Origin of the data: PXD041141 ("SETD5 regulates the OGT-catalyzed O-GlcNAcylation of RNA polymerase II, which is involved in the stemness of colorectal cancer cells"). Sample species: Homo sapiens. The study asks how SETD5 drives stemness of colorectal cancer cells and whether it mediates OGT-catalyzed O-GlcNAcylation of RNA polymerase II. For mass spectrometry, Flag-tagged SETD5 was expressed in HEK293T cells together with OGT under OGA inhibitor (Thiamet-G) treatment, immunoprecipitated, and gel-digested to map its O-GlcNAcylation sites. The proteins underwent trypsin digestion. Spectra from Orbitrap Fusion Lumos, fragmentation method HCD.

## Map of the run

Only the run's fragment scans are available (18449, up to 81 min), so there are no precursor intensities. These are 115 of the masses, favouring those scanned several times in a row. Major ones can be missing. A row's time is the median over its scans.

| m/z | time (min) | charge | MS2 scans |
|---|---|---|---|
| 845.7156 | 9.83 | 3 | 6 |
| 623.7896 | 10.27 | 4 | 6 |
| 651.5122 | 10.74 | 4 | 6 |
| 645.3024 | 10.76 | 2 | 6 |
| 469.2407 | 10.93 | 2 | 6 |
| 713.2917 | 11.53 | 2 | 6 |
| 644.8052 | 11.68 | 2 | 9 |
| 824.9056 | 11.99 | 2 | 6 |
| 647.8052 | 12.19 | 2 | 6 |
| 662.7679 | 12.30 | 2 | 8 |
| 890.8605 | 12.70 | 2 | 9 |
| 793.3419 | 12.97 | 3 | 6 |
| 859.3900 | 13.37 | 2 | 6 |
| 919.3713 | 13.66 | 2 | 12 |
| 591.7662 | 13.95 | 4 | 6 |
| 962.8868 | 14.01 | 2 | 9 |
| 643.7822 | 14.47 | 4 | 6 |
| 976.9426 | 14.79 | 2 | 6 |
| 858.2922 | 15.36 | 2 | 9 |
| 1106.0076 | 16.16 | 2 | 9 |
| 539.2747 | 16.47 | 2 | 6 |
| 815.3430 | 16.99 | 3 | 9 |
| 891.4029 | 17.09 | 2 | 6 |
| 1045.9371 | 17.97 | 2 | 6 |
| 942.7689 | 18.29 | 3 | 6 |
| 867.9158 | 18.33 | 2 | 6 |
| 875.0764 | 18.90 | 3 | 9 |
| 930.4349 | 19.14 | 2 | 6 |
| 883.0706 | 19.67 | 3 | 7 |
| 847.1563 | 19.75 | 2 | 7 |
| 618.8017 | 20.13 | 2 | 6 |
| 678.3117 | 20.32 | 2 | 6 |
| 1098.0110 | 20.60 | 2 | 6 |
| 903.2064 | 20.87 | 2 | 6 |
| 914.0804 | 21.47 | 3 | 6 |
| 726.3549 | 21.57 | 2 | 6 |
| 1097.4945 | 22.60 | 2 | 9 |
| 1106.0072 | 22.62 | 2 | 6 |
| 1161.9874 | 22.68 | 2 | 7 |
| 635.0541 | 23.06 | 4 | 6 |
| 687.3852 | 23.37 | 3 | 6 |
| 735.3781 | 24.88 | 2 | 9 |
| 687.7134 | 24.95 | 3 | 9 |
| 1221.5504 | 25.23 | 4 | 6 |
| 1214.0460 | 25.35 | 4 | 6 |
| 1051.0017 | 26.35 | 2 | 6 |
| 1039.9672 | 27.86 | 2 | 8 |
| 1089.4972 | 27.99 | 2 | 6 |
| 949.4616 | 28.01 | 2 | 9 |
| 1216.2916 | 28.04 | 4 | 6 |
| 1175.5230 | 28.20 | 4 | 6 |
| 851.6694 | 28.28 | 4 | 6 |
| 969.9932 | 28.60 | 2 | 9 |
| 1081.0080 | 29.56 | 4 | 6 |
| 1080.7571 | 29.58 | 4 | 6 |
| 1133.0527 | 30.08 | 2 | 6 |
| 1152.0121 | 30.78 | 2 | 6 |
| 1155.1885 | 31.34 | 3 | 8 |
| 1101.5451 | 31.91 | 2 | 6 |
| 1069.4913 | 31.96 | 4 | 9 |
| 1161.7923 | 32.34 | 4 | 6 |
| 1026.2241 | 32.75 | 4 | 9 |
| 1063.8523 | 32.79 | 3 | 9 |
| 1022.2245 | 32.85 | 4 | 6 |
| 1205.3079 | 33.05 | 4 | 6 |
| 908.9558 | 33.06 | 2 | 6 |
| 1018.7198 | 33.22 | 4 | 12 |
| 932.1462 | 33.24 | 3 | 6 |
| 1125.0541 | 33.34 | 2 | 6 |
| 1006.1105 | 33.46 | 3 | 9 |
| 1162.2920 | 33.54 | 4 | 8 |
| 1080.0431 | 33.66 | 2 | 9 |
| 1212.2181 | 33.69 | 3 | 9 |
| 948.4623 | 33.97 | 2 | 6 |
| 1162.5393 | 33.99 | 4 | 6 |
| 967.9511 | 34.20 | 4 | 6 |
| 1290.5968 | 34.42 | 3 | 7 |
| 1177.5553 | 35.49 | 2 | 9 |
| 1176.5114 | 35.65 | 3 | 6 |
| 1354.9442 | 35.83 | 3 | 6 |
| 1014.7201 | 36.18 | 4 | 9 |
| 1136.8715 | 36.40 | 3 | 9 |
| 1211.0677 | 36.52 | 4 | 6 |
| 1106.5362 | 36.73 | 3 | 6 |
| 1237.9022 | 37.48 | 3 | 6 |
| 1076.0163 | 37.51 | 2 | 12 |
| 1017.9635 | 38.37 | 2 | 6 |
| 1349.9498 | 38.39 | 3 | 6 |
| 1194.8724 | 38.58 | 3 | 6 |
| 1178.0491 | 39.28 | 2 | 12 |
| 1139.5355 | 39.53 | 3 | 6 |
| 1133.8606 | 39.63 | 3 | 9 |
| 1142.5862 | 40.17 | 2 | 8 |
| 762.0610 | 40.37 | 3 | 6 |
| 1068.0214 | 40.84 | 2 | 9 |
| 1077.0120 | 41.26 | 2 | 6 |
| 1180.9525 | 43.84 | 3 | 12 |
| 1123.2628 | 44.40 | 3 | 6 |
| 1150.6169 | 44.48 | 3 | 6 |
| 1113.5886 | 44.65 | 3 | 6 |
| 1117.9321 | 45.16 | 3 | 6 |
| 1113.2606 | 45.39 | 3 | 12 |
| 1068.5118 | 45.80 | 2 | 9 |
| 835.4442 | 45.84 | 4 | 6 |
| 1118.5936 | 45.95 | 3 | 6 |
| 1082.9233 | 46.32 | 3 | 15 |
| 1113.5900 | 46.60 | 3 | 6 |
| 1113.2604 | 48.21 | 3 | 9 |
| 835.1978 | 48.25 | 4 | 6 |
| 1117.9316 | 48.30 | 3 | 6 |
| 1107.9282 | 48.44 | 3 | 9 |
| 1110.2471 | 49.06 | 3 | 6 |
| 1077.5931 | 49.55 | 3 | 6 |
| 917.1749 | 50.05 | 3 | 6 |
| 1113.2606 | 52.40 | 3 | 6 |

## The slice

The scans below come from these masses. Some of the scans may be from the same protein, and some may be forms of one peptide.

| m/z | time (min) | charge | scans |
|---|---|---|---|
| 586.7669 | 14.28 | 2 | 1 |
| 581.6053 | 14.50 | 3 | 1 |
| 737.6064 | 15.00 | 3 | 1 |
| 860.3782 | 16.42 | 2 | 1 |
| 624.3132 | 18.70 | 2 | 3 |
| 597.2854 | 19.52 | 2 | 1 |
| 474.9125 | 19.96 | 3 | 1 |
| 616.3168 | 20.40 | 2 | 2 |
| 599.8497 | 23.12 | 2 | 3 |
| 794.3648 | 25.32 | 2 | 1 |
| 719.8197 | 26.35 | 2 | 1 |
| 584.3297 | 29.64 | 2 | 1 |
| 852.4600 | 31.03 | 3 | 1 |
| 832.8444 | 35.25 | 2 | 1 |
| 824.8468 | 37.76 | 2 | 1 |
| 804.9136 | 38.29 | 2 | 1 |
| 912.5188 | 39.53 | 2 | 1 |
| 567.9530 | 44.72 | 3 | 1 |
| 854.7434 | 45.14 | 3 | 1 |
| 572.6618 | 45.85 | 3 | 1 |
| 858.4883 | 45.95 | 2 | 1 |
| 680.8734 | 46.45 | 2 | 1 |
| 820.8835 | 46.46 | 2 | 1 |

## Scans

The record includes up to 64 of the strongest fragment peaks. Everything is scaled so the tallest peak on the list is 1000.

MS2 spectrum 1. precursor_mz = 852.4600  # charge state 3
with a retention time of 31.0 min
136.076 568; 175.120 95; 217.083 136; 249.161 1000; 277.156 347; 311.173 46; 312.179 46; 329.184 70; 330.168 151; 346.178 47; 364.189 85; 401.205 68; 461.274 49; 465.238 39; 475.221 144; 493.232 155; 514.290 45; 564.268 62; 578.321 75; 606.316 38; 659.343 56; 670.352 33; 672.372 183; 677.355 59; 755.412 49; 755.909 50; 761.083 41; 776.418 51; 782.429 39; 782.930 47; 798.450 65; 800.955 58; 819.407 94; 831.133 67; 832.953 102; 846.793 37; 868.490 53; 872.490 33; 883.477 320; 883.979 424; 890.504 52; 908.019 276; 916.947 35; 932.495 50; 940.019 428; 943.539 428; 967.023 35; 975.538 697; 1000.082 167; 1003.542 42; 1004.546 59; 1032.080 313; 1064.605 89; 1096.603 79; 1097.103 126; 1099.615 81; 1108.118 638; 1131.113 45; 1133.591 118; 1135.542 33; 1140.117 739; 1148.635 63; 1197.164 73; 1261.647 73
Assigned peaks: a2 249.161 | y20++ 1140.117 | y17++ 975.538 | y20-CH4SO++ 1108.118 | Y immonium 136.076 | y16++ 940.019 | y17-CH4SO++ 943.539 | y15++ isotope 883.979 | b2 277.156 | y15++ 883.477 | y18++ 1032.080 | y16-CH4SO++ 908.019 | y6 672.372 | y18-CH4SO++ 1000.082 | b4 493.232 | internal-ISE 330.168 | b4-H2O 475.221 | internal-SE 217.083 | y19++ isotope 1097.103 | y14++ 832.953 | y1 175.120 | y7 819.407 | y19-CH4SO++ 1064.605 | b3 364.189 | y19++ 1096.603 | y10-H2O++ 578.321 | y7-H2O++ 401.205 | parent-CH4SO+++ 831.133 | b10 1148.635 | b6 677.355 | y14-CH4SO++ 800.955 | b6-H2O 659.343 | y8-CH4SO 868.490 | b13++ 755.909 | y8 932.495 | y7-CH4SO 755.412 | b3-H2O 346.178 | y13++ isotope 782.930 | y9-H2O++ 514.290 | y20-H2O++ 1131.113 | y13++ 782.429 | a4 465.238 | b5 606.316 | parent-NH3+++ 846.793 | y17-NH3++ 967.023
First choice: YISELAITTRPHQIIM[Oxidation]PSAIER
Chance of being right: 0.99
Protein: Ubiquitin carboxyl-terminal hydrolase 9X (USP9X, Q93008)

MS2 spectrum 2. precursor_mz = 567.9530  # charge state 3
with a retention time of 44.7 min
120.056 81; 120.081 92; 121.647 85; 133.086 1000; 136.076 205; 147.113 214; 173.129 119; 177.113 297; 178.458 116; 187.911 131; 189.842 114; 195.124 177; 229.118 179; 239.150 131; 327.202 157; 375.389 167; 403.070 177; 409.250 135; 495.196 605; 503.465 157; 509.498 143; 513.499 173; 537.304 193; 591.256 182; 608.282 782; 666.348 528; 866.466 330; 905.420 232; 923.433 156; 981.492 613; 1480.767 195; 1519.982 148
Assigned peaks: b5 608.282 | y8 981.492 | b4 495.196 | y5 666.348 | y7 866.466 | b8-H2O 905.420 | y1 147.113 | Y immonium 136.076 | y4 537.304 | b5-NH3 591.256 | internal-LD 229.118 | b8 923.433 | y3 409.250
First choice: N[Deamidated]HQNLLDSLEQYVK
Chance of being right: 0.50
Other candidates: NHQN[Deamidated]LLDSLEQYVK - 0.45
The site of the modification is ambiguous.
Protein: Ubiquitin carboxyl-terminal hydrolase 9X (USP9X, Q93008)

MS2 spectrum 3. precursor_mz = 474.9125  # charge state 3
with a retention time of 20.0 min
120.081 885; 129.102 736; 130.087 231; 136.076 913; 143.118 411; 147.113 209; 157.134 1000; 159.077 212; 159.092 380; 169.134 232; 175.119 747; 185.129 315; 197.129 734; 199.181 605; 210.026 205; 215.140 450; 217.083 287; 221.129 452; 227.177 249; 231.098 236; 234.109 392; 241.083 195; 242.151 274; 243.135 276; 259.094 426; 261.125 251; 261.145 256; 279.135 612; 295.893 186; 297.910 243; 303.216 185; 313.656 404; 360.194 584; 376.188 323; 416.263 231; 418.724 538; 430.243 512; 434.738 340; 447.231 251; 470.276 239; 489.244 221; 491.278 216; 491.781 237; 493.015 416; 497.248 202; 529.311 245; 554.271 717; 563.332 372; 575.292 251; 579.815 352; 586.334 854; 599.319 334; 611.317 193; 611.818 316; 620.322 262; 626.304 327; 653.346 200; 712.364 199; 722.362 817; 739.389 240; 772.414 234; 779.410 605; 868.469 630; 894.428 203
Assigned peaks: y6 586.334 | y1 175.119 | b6 554.271 | y4 430.243 | W immonium 159.092 | y5 529.311 | y7 772.414 | b9 894.428 | b5 497.248
First choice: ARGPDGPWGVGTPR
Chance of being right: 0.99
Protein: Rho guanine nucleotide exchange factor 40 (ARHGEF40, Q8TER5)

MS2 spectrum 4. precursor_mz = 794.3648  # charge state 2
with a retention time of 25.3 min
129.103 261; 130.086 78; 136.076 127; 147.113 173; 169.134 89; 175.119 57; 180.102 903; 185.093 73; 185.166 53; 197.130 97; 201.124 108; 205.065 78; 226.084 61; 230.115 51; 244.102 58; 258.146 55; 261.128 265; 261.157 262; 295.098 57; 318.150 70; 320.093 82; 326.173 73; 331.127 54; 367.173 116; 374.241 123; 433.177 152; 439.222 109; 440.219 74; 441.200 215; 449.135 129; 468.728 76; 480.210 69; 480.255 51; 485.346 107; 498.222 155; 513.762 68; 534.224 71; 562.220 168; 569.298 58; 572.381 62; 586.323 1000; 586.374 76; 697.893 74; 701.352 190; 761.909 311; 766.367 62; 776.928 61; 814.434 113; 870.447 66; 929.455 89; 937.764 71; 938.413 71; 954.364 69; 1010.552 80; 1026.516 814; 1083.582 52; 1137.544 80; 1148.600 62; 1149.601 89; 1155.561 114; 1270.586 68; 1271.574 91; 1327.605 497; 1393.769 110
Assigned peaks: y5 586.323 | y9 1026.516 | y12 1327.605 | b2 261.128 | y2 261.157 | y1-H2O 129.103 | internal-PDLD 441.200 | y6 701.352 | y1 147.113 | b5 562.220 | b5-CH4SO 498.222 | b4 433.177 | internal-M[Oxidation]GDE 449.135 | y3 374.241 | y10 1155.561 | y7 814.434 | b2-CH4SO 197.130 | y8 929.455 | internal-M[Oxidation]GD 320.093 | y10-H2O 1137.544 | internal-M[Oxidation]G 205.065 | y1-NH3 130.086 | internal-PDIN 440.219 | internal-PDL 326.173 | a5 534.224 | b9-CH4SO 938.413 | b3 318.150 | y9++ 513.762 | y11 1270.586 | y5-NH3 569.298
First choice: LM[Oxidation]GDEPDLDPDINK
Chance of being right: 0.99
Protein: Ubiquitin carboxyl-terminal hydrolase 9X (USP9X, Q93008) (or a close relative)

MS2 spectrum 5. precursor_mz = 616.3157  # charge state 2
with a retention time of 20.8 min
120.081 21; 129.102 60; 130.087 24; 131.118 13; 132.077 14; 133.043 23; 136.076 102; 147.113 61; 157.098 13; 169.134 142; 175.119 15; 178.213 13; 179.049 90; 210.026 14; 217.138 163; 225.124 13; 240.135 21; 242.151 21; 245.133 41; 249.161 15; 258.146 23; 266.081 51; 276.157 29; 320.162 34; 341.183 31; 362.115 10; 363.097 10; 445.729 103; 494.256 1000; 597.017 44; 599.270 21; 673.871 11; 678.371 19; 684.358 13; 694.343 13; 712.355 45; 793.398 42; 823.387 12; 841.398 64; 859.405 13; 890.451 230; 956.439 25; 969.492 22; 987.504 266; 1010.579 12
Assigned peaks: y9++ 494.256 | y9 987.504 | y8 890.451 | a2 217.138 | y8++ 445.729 | y1 147.113 | y1-H2O 129.102 | y7 793.398 | b2 245.133 | y2 276.157 | y1-NH3 130.087 | y2-H2O 258.146 | y9-H2O 969.492 | internal-PPDSTT 599.270 | y6 678.371
First choice: LMPPDSTTIEK
Chance of being right: 0.99
Protein: Ubiquitin carboxyl-terminal hydrolase 9X (USP9X, Q93008)

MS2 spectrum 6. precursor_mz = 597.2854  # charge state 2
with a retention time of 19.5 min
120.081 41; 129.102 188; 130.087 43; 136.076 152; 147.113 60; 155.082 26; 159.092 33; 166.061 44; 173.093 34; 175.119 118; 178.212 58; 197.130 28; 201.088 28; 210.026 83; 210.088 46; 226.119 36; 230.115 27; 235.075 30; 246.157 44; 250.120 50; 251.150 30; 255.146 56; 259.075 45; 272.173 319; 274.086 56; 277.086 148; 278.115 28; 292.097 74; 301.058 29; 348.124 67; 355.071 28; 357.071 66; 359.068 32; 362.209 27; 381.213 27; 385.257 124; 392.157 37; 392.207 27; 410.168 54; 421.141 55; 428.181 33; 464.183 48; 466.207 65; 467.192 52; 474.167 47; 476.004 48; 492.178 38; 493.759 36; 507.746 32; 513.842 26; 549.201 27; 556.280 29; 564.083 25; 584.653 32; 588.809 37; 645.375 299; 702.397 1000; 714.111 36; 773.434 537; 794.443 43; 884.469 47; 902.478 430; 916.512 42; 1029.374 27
Assigned peaks: y6 702.397 | y7 773.434 | y8 902.478 | y2 272.173 | y5 645.375 | Y immonium 136.076 | internal-M[Oxidation]E 277.086 | y3 385.257 | y1 175.119 | b3 292.097 | internal-M[Oxidation]EA 348.124 | b3-H2O 274.086 | y2-NH3 255.146 | b4 421.141 | a5 464.183 | y8-H2O 884.469 | b5-H2O 474.167 | internal-M[Oxidation]E-H2O 259.075 | b5 492.178 | internal-AGP 226.119 | internal-EA-CO 173.093 | b5-CH4SO 428.181 | internal-SM[Oxidation] 235.075 | internal-EA 201.088 | b6 549.201 | internal-GP 155.082
First choice: GSM[Oxidation]EAGPYLPR
Chance of being right: 0.99
Protein: Rho guanine nucleotide exchange factor 40 (ARHGEF40, Q8TER5)

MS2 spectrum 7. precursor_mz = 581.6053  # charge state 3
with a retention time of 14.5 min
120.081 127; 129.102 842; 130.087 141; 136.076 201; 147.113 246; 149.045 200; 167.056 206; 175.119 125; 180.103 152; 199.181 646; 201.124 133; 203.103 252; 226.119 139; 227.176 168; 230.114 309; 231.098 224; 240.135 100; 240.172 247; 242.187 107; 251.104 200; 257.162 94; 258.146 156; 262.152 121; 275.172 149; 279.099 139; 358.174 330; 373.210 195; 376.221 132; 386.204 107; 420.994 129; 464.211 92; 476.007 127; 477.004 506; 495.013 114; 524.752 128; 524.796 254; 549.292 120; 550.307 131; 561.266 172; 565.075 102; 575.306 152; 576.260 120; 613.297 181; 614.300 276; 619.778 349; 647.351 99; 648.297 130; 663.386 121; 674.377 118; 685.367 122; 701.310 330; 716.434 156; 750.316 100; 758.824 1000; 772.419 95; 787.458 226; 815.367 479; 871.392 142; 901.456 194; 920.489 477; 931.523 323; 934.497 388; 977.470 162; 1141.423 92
Assigned peaks: y12++ 758.824 | y1-H2O 129.102 | a2 199.181 | y13++ 815.367 | y10++ 619.778 | y11++ 701.310 | y1 147.113 | Y immonium 136.076 | b2 227.176 | y8 977.470 | y2-NH3 258.146 | y3-NH3++ 180.103 | y2 275.172 | y1-NH3 130.087 | y3 376.221 | y9++ 576.260 | y12-NH3++ 750.316 | y5 647.351 | y2-H2O 257.162
First choice: ILDYSC[Propionamide]SQDRDTQK
Chance of being right: 0.75
Protein: Ubiquitin carboxyl-terminal hydrolase 9X (USP9X, Q93008), if the peptide is right

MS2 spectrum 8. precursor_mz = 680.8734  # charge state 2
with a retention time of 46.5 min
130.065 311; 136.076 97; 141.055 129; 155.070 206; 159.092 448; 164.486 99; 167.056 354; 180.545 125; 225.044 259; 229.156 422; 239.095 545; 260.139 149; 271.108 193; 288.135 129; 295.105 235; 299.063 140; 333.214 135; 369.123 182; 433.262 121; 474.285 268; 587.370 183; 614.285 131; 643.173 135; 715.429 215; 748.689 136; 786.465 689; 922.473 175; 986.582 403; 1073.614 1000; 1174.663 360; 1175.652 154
Assigned peaks: y9 1073.614 | y6 786.465 | W immonium 159.092 | y8 986.582 | y10 1174.663 | y3 474.285 | y5 715.429 | y4 587.370 | a2 260.139 | b2 288.135
First choice: WTSSIAQLLWR
Chance of being right: 0.99
Protein: Rho guanine nucleotide exchange factor 40 (ARHGEF40, Q8TER5)

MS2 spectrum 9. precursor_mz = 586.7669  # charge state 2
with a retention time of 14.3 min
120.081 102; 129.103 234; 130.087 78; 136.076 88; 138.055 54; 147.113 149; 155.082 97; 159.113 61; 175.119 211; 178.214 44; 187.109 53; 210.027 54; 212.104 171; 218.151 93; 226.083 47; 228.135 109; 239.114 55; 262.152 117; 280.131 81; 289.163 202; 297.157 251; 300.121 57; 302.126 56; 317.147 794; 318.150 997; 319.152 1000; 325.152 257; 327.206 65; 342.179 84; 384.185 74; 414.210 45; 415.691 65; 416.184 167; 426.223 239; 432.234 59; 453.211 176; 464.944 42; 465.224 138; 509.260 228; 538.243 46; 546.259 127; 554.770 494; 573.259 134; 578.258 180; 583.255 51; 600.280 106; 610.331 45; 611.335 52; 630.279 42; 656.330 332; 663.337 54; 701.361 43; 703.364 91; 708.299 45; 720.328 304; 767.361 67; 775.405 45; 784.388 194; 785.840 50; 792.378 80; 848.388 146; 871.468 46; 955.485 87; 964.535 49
Assigned peaks: parent-CH4SO++ 554.770 | y5-CH4SO 656.330 | y5 720.328 | b3 325.152 | a3 297.157 | y3 426.223 | y4-CH4SO 509.260 | y1 175.119 | y2 289.163 | y6-CH4SO 784.388 | parent-NH3++ 578.258 | b4 453.211 | y6-NH3++ 416.184 | y6 848.388 | y4 573.259 | b5 600.280 | F immonium 120.081 | internal-NVQ 342.179 | b5-NH3 583.255 | b2 226.083
First choice: [Gln->pyro-Glu]-QNVQFM[Oxidation]HNR
Chance of being right: 0.99
Protein: Ubiquitin carboxyl-terminal hydrolase 9X (USP9X, Q93008)

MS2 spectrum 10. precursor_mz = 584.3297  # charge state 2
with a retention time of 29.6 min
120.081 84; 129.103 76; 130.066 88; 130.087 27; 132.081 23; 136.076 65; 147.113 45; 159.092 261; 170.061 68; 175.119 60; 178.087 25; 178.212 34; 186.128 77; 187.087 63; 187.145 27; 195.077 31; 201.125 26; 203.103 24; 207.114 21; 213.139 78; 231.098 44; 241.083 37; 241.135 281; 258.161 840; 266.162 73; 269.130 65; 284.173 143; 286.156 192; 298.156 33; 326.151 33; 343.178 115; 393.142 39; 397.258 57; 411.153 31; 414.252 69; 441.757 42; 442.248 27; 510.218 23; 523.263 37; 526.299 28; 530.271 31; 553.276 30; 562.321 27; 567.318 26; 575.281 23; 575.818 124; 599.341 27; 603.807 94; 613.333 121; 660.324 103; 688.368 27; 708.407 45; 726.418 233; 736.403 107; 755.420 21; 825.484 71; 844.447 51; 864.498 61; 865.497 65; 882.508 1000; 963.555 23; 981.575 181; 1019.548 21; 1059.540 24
Assigned peaks: y8 882.508 | a2 258.161 | W immonium 159.092 | y6 726.418 | b2 286.156 | y9 981.575 | y2 284.173 | parent-NH3++ 575.818 | y5 613.333 | b3 343.178 | y1-H2O 129.103 | y2-H2O 266.162 | y7 825.484 | a4 414.252 | y8-H2O isotope 865.497 | y8-H2O 864.498 | y3 397.258 | y1 147.113 | y6-H2O 708.407 | y8++ 441.757 | y4 526.299 | b4 442.248 | y1-NH3 130.087 | internal-LS 201.125
First choice: WVGVLSELHK
Chance of being right: 0.99
Protein: Serine/threonine-protein kinase MRCK alpha (CDC42BPA, Q5VT25)

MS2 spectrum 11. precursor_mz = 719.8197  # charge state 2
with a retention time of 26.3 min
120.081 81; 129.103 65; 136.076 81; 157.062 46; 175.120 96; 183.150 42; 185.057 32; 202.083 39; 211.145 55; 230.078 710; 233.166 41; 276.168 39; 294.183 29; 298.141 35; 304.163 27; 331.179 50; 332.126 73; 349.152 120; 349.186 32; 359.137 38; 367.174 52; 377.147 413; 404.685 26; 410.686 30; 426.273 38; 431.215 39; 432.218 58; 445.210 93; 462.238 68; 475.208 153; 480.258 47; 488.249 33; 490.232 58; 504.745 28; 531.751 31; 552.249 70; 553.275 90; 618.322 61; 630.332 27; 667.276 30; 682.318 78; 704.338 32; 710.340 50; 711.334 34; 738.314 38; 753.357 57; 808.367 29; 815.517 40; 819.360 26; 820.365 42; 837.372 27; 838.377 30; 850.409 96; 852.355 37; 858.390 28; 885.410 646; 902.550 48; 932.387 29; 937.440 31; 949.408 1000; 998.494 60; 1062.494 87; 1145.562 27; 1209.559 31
Assigned peaks: y8 949.408 | b2 230.078 | y8-CH4SO 885.410 | b3 377.147 | y8++ 475.208 | a3 349.152 | y1 175.120 | y9 1062.494 | F immonium 120.081 | y4 552.249 | a4 462.238 | y9-CH4SO 998.494 | b4 490.232 | internal-LP 211.145 | internal-LP-CO 183.150 | a2 202.083 | y2 276.168 | y6 738.314 | b3-H2O 359.137 | y7 852.355 | y4-CH4SO 488.249 | y9++ 531.751 | y10 1209.559 | y5 667.276 | y8-NH3 932.387 | y10-CH4SO 1145.562
First choice: NN[Deamidated]FLPNADM[Oxidation]ETR
Chance of being right: 0.60
Other candidates: N[Deamidated]NFLPNADM[Oxidation]ETR - 0.35
The site of the modification is ambiguous.
Protein: Ubiquitin carboxyl-terminal hydrolase 9X (USP9X, Q93008)

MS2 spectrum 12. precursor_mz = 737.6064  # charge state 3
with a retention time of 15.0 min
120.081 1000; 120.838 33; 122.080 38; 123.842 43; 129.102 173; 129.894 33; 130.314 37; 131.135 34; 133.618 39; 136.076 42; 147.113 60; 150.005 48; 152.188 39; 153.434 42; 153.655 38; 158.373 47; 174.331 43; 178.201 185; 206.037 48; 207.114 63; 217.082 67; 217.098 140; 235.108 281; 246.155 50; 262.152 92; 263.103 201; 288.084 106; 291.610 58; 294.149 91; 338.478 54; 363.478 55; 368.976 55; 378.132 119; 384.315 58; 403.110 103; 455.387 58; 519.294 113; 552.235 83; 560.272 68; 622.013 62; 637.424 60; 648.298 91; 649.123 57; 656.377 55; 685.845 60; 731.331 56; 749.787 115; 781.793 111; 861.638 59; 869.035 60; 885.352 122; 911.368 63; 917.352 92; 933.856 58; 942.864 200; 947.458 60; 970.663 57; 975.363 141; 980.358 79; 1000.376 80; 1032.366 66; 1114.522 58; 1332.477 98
Assigned peaks: F immonium 120.081 | a2 235.108 | b2 263.103 | y1-H2O 129.102 | y15-CH4SO++ 885.352 | b3 378.132 | y12-CH4SO++ 749.787 | y12++ 781.793 | internal-DDG 288.084 | internal-DDGD 403.110 | y10 1332.477 | y15++ 917.352 | y2 294.149 | y4 552.235 | y17-CH4SO++ 1000.376 | y8-CH4SO 980.358 | y17++ 1032.366 | y1 147.113
First choice: FDDGDVTEC[Carbamidomethyl]KM[Oxidation]DDDEEM[Oxidation]K
Chance of being right: 0.90
Protein: Ubiquitin carboxyl-terminal hydrolase 9X (USP9X, Q93008) (or a close relative)

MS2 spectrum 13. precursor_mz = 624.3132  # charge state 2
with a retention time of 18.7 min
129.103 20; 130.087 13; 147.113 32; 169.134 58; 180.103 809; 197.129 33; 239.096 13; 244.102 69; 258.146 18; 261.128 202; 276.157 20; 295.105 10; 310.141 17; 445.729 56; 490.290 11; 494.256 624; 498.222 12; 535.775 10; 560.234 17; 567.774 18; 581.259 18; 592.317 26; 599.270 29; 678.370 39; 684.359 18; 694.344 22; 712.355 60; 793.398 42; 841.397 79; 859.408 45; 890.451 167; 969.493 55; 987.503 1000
Relative to scan 5, this peptide measures about 16.00 Da heavier. The peaks in common include that scan's y1, y2, y6, y7, y8, y8++, y9 and y9++. Shifted by that mass: that scan's b2 to 261.128.
Assigned peaks: y9 987.503 | y9++ 494.256 | b2 261.128 | y8 890.451 | y8++ 445.729 | y9-H2O 969.493 | y7 793.398 | y6 678.370 | b2-CH4SO 197.129 | y1 147.113 | internal-PPDSTT 599.270 | parent-CH4SO++ 592.317 | b7-CH4SO 694.344 | y2 276.157 | y1-H2O 129.103 | y2-H2O 258.146 | y10++ 567.774 | internal-PPD 310.141 | y1-NH3 130.087 | internal-PPDST 498.222 | y4 490.290 | y10-CH4SO++ 535.775
First choice: LM[Oxidation]PPDSTTIEK
Chance of being right: 0.99
Protein: Ubiquitin carboxyl-terminal hydrolase 9X (USP9X, Q93008)

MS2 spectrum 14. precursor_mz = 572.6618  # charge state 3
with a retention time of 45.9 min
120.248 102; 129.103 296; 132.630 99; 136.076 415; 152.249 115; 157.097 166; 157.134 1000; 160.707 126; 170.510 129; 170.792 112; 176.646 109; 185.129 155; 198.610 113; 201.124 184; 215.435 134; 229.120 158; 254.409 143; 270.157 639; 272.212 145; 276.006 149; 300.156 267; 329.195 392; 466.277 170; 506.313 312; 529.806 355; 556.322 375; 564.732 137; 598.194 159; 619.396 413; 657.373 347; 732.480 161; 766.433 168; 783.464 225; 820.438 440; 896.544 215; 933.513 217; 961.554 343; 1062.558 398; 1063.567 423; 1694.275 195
Assigned peaks: a2 157.134 | y7 820.438 | y9 isotope 1063.567 | Y immonium 136.076 | y9 1062.558 | y3 329.195 | y5 556.322 | y6 657.373 | b3 300.156 | b7 783.464 | y8 933.513 | b8 896.544 | internal-ID-CO 201.124 | y13++ 766.433 | internal-ID 229.120 | b2 185.129
First choice: AIDLLKEIYTNLGPR
Chance of being right: 0.99
Protein: Ubiquitin carboxyl-terminal hydrolase 9X (USP9X, Q93008) (or a close relative)

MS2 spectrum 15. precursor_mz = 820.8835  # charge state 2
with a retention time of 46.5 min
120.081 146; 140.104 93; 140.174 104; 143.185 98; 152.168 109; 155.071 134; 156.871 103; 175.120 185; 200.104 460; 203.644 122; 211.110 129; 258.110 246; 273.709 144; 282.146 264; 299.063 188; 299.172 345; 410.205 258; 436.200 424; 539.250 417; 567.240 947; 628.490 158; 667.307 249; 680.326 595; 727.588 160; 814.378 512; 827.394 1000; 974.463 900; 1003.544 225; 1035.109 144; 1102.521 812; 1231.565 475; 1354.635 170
Assigned peaks: y6 827.394 | y4 567.240 | y7 974.463 | y8 1102.521 | y5 680.326 | b7 814.378 | y9 1231.565 | internal-AQ 200.104 | y3 436.200 | b5 539.250 | internal-VAQ 299.172 | b3 282.146 | b4 410.205 | b6 667.307 | internal-QE 258.110 | y1 175.120 | F immonium 120.081 | b2 211.110
First choice: [Gln->pyro-Glu]-QVAQEQFFLMC[Carbamidomethyl]TR
Chance of being right: 0.99
Protein: Ubiquitin carboxyl-terminal hydrolase 9X (USP9X, Q93008)

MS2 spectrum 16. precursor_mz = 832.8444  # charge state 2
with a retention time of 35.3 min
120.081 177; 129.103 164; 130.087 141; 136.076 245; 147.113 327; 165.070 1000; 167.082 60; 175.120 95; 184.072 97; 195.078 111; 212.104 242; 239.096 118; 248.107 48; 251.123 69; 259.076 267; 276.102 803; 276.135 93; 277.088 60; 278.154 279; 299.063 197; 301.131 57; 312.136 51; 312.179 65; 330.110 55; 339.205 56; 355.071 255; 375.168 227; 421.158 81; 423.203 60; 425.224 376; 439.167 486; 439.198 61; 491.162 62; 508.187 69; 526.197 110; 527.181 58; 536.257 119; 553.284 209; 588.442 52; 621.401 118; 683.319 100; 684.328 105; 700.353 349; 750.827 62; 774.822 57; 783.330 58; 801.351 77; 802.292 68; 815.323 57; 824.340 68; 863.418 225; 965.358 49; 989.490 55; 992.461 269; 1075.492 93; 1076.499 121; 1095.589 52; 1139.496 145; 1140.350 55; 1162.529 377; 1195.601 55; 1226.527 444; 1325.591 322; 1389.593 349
Assigned peaks: b2 276.102 | b3 439.167 | y9 1226.527 | y9-CH4SO 1162.529 | y3 425.224 | y5 700.353 | y10 1389.593 | y1 147.113 | y10-CH4SO 1325.591 | y2 278.154 | y7 992.461 | b2-NH3 259.076 | Y immonium 136.076 | b2-CH4SO 212.104 | b3-CH4SO 375.168 | y6 863.418 | y4 553.284 | F immonium 120.081 | y1-H2O 129.103 | y8 1139.496 | y1-NH3 130.087 | y8-CH4SO isotope 1076.499 | y4-NH3 536.257 | b4 526.197 | y5-NH3 683.319 | internal-FQ 276.135 | y8-CH4SO 1075.492 | b3-H2O 421.158 | b4-H2O 508.187 | parent-NH3++ 824.340 | internal-YFQ 439.198 | internal-FQF 423.203 | internal-M[Oxidation]E 277.088 | internal-YSM[Oxidation]E 527.181 | a2 248.107
First choice: M[Oxidation]QYSM[Oxidation]EYFQFMK
Chance of being right: 0.99
Protein: Ubiquitin carboxyl-terminal hydrolase 9X (USP9X, Q93008)

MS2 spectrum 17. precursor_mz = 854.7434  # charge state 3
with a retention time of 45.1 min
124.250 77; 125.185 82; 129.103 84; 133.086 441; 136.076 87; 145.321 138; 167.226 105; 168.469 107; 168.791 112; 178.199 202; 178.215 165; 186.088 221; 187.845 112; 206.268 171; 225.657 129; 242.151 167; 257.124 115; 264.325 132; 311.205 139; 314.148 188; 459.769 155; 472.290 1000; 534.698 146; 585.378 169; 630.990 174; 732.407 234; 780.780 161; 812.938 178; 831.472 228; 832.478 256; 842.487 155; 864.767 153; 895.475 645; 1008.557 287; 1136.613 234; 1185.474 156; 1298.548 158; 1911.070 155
Assigned peaks: y4 472.290 | y7 895.475 | y8 1008.557 | y9 1136.613 | y6 732.407 | y7-CH4SO 831.472 | b2 186.088 | b4 314.148 | y5 585.378 | internal-IQ 242.151 | b12 1298.548 | b11 1185.474 | internal-QQ 257.124 | Y immonium 136.076
First choice: NAGATC[Carbamidomethyl]YM[Oxidation]NSVIQQLYM[Oxidation]IPSIR
Chance of being right: 0.90
Protein: Ubiquitin carboxyl-terminal hydrolase 9X (USP9X, Q93008) (or a close relative)

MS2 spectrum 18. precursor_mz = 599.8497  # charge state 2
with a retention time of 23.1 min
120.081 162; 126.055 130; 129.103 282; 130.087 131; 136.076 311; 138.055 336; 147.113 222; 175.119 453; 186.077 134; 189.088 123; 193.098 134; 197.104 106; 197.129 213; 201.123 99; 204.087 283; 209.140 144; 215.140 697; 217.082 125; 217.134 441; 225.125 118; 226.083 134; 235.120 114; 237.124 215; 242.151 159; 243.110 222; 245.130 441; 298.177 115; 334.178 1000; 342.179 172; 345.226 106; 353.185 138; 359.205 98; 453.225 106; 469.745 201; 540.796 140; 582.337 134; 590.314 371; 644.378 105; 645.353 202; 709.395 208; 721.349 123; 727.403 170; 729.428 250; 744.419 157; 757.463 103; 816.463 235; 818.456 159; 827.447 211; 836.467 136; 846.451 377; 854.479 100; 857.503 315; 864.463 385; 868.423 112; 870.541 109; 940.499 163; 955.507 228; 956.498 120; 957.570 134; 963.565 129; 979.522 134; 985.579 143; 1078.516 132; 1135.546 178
Assigned peaks: y1 175.119 | y9 985.579 | b8-H2O 836.467 | y8 870.541 | b2-NH3 197.104 | y3 345.226 | y6 644.378 | y7 757.463 | b8 854.479
First choice: GRDLLAVEAVR
Chance of being right: 0.90
Protein: Rho guanine nucleotide exchange factor 40 (ARHGEF40, Q8TER5)
Further peaks fit a co-eluting peptide: NQVLVFVHSR, charge 2, m/z 599.84; its peaks: b2 243.110 | b3 342.179 | y5 645.353 | y6 744.419 | y7 857.503

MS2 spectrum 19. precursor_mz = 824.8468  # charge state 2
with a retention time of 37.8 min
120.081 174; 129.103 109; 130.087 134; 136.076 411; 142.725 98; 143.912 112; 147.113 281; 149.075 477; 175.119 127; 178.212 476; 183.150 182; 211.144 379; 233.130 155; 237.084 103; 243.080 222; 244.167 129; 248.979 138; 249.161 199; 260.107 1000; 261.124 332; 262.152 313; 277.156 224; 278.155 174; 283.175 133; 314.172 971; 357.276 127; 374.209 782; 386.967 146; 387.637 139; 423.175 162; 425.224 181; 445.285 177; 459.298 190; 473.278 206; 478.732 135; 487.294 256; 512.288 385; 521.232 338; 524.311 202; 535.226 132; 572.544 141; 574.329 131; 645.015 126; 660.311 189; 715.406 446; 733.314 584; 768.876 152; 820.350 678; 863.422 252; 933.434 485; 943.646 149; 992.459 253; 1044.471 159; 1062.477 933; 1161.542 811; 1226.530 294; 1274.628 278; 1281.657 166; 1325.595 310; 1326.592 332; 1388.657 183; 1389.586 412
Compared with scan 16, the neutral mass is about 16.00 Da lighter. Recurring here: that scan's y1, y2, y3, y6, y7, y9 and y10. Shifted by that mass: that scan's b2 to 260.107, b3 to 423.175.
Assigned peaks: b2 260.107 | y10 1389.586 | Y immonium 136.076 | y2-NH3 261.124 | y10-CH4SO isotope 1326.592 | y10-CH4SO 1325.595 | y9 1226.530 | y1 147.113 | y7 992.459 | y6 863.422 | b2-NH3 243.080 | y3 425.224 | y2 278.155 | F immonium 120.081 | b3 423.175 | y1-NH3 130.087 | y1-H2O 129.103
First choice: MQYSM[Oxidation]EYFQFMK
Chance of being right: 0.99
Protein: Ubiquitin carboxyl-terminal hydrolase 9X (USP9X, Q93008)
Further peaks fit a co-eluting peptide: LPYLVELSPDGSDSR, charge 2, m/z 824.41; its peaks: y1 175.119 | b2 211.144 | y2 262.152 | b3 374.209 | b4 487.294 | y5 521.232 | b6 715.406 | y7 733.314 | y8 820.350 | y9 933.434 | y10 1062.477 | y11 1161.542 | y12 1274.628

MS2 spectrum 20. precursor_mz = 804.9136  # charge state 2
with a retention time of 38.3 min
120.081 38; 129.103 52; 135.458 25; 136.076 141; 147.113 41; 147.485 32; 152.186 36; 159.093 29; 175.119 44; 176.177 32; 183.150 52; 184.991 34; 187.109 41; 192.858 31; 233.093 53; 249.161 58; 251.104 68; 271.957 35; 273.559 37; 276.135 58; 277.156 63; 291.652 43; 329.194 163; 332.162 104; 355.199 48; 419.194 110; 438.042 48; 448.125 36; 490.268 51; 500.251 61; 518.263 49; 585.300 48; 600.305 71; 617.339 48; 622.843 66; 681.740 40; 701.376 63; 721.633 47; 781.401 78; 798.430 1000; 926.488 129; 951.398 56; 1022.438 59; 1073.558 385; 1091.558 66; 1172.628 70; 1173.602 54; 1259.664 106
Assigned peaks: y7 798.430 | y9 1073.558 | y3 329.194 | Y immonium 136.076 | y8 926.488 | b4-H2O 419.194 | y11 1259.664 | b3-H2O 332.162 | y7-NH3 781.401 | y10 1172.628 | b2 251.104 | y6 701.376 | internal-FQ 276.135 | b2-H2O 233.093 | b5-H2O 518.263 | y1 175.119 | internal-SV 187.109 | F immonium 120.081
First choice: YSVSVFQPPFQPGR
Chance of being right: 0.99
Protein: Ubiquitin carboxyl-terminal hydrolase 19 (USP19, O94966)

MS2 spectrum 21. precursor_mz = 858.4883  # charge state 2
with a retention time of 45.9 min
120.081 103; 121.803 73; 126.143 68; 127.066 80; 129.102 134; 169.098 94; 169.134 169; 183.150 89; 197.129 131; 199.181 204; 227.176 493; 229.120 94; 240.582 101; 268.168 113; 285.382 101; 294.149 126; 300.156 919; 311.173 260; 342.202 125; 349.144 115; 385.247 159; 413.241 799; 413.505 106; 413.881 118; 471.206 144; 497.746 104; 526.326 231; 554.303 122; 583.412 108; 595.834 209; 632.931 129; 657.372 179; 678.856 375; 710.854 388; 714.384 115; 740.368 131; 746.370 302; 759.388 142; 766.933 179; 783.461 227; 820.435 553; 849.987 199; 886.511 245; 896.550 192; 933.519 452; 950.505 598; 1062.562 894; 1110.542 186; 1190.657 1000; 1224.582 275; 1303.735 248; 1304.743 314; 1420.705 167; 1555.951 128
The same neutral mass as scan 14, in a different charge state and at about the same time. Recurring here: scan 14's b3, b7, b8, y6, y7, y8 and y9.
Assigned peaks: y10 1190.657 | b3 300.156 | y9 1062.562 | b4 413.241 | y7 820.435 | y8 933.519 | y11 isotope 1304.743 | y11 1303.735 | b5 526.326 | b7 783.461 | y10++ 595.834 | b8 896.550 | y6 657.372 | a4 385.247 | internal-IDL 342.202 | internal-LGP 268.168 | internal-ID 229.120
First choice: AIDLLKEIYTNLGPR
Chance of being right: 0.99
Protein: Ubiquitin carboxyl-terminal hydrolase 9X (USP9X, Q93008) (or a close relative)
Further peaks fit a co-eluting peptide: LLAPVNC[Carbamidomethyl]PIADFLM[Oxidation]K, charge 2, m/z 859.46; its peaks: b2 227.176 | y2 294.149 | y4 554.303 | y6 740.368 | y8 950.505 | y9 1110.542 | y10 1224.582 | y12 1420.705

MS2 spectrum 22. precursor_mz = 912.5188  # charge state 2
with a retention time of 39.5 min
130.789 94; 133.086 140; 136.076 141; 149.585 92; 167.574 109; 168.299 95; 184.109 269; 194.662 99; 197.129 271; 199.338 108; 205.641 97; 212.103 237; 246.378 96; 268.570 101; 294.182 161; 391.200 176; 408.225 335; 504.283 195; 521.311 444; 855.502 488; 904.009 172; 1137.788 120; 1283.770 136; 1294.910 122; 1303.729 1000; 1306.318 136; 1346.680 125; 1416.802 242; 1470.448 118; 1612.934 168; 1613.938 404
Assigned peaks: y11 1303.729 | y15++ 855.502 | b5 521.311 | b4 408.225 | internal-PV 197.129 | a2 184.109 | y12 1416.802 | b2 212.103 | b5-NH3 504.283 | b4-NH3 391.200 | parent-NH3++ 904.009 | y14 1612.934 | internal-PPV 294.182 | Y immonium 136.076
First choice: NPPVIPVLQEIYKGEK
Chance of being right: 0.90
Protein: Terminal uridylyltransferase 7 (TUT7, Q5VYS8)

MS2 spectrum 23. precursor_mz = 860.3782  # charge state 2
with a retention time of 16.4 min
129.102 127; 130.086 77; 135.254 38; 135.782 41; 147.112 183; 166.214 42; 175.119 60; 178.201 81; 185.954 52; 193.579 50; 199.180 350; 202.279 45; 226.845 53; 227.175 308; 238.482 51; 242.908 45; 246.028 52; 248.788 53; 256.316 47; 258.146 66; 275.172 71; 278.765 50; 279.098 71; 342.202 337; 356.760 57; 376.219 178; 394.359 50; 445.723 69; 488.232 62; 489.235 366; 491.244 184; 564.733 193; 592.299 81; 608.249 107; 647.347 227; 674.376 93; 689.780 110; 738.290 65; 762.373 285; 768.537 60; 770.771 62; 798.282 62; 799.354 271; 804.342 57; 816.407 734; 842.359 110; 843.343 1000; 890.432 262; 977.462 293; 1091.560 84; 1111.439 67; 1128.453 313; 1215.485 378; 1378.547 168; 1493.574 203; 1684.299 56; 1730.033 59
Assigned peaks: y10 1215.485 | y8++ 489.235 | a2 199.180 | b3 342.202 | y9 1128.453 | b2 227.175 | y8 977.462 | y6 762.373 | y7 890.432 | y5 647.347 | y12 1493.574 | y9++ 564.733 | y4 491.244 | y1 147.112 | y3 376.219 | y11 1378.547 | y1-H2O 129.102 | y11++ 689.780 | y10++ 608.249 | b5 592.299 | y1-NH3 130.086 | y2 275.172 | internal-DY 279.098 | y7++ 445.723 | y9-NH3 1111.439 | y2-NH3 258.146 | y12-H2O++ 738.290
First choice: ILDYSC[Trioxidation]SQDRDTQK
Chance of being right: 0.90
Protein: Ubiquitin carboxyl-terminal hydrolase 9X (USP9X, Q93008)

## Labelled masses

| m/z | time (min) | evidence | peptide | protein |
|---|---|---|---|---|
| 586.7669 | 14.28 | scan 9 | [Gln->pyro-Glu]-QNVQFM[Oxidation]HNR | USP9X |
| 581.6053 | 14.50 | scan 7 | ILDYSC[Propionamide]SQDRDTQK (uncertain) | USP9X, if the peptide is right |
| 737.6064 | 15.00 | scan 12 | FDDGDVTEC[Carbamidomethyl]KM[Oxidation]DDDEEM[Oxidation]K | USP9X (or a close relative) |
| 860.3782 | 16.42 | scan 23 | ILDYSC[Trioxidation]SQDRDTQK | USP9X |
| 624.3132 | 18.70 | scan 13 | LM[Oxidation]PPDSTTIEK | USP9X |
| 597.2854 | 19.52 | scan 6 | GSM[Oxidation]EAGPYLPR | ARHGEF40 |
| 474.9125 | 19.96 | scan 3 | ARGPDGPWGVGTPR | ARHGEF40 |
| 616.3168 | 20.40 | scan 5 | LMPPDSTTIEK | USP9X |
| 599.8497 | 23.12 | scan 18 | GRDLLAVEAVR | ARHGEF40 |
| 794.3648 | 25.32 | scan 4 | LM[Oxidation]GDEPDLDPDINK | USP9X (or a close relative) |
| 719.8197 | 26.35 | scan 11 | NN[Deamidated]FLPNADM[Oxidation]ETR (site uncertain) | USP9X |
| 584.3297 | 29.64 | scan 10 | WVGVLSELHK | CDC42BPA |
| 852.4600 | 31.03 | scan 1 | YISELAITTRPHQIIM[Oxidation]PSAIER | USP9X |
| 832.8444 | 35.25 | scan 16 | M[Oxidation]QYSM[Oxidation]EYFQFMK | USP9X |
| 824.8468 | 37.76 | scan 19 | MQYSM[Oxidation]EYFQFMK | USP9X |
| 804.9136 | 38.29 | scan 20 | YSVSVFQPPFQPGR | USP19 |
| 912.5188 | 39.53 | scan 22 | NPPVIPVLQEIYKGEK | TUT7 |
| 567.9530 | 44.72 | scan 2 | N[Deamidated]HQNLLDSLEQYVK (site uncertain) | USP9X |
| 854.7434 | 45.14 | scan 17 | NAGATC[Carbamidomethyl]YM[Oxidation]NSVIQQLYM[Oxidation]IPSIR | USP9X (or a close relative) |
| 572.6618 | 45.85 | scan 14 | AIDLLKEIYTNLGPR | USP9X (or a close relative) |
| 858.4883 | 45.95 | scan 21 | AIDLLKEIYTNLGPR | USP9X (or a close relative) |
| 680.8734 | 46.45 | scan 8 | WTSSIAQLLWR | ARHGEF40 |
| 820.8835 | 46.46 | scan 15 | [Gln->pyro-Glu]-QVAQEQFFLMC[Carbamidomethyl]TR | USP9X |

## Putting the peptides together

- Scans 1, 2, 4, 5, 9, 11, 12, 13, 14, 15, 16, 17, 19, 21 and 23: 12 peptides of Ubiquitin carboxyl-terminal hydrolase 9X (USP9X, Q93008). These scans cover residues 535-548, 704-717, 789-803, 1046-1056, 1133-1144, 1330-1342, 1561-1582, 1746-1759, 1900-1917, 1968-1989 and 1994-2014 of its 2554 residues. 4 of the peptides could also come from a close relative. Scan 7 may belong here too.
- Scans 3, 6, 8 and 18: 4 peptides of Rho guanine nucleotide exchange factor 40 (ARHGEF40, Q8TER5). These scans cover residues 1063-1076, 1192-1202, 1250-1260 and 1363-1373 of its 1519 residues.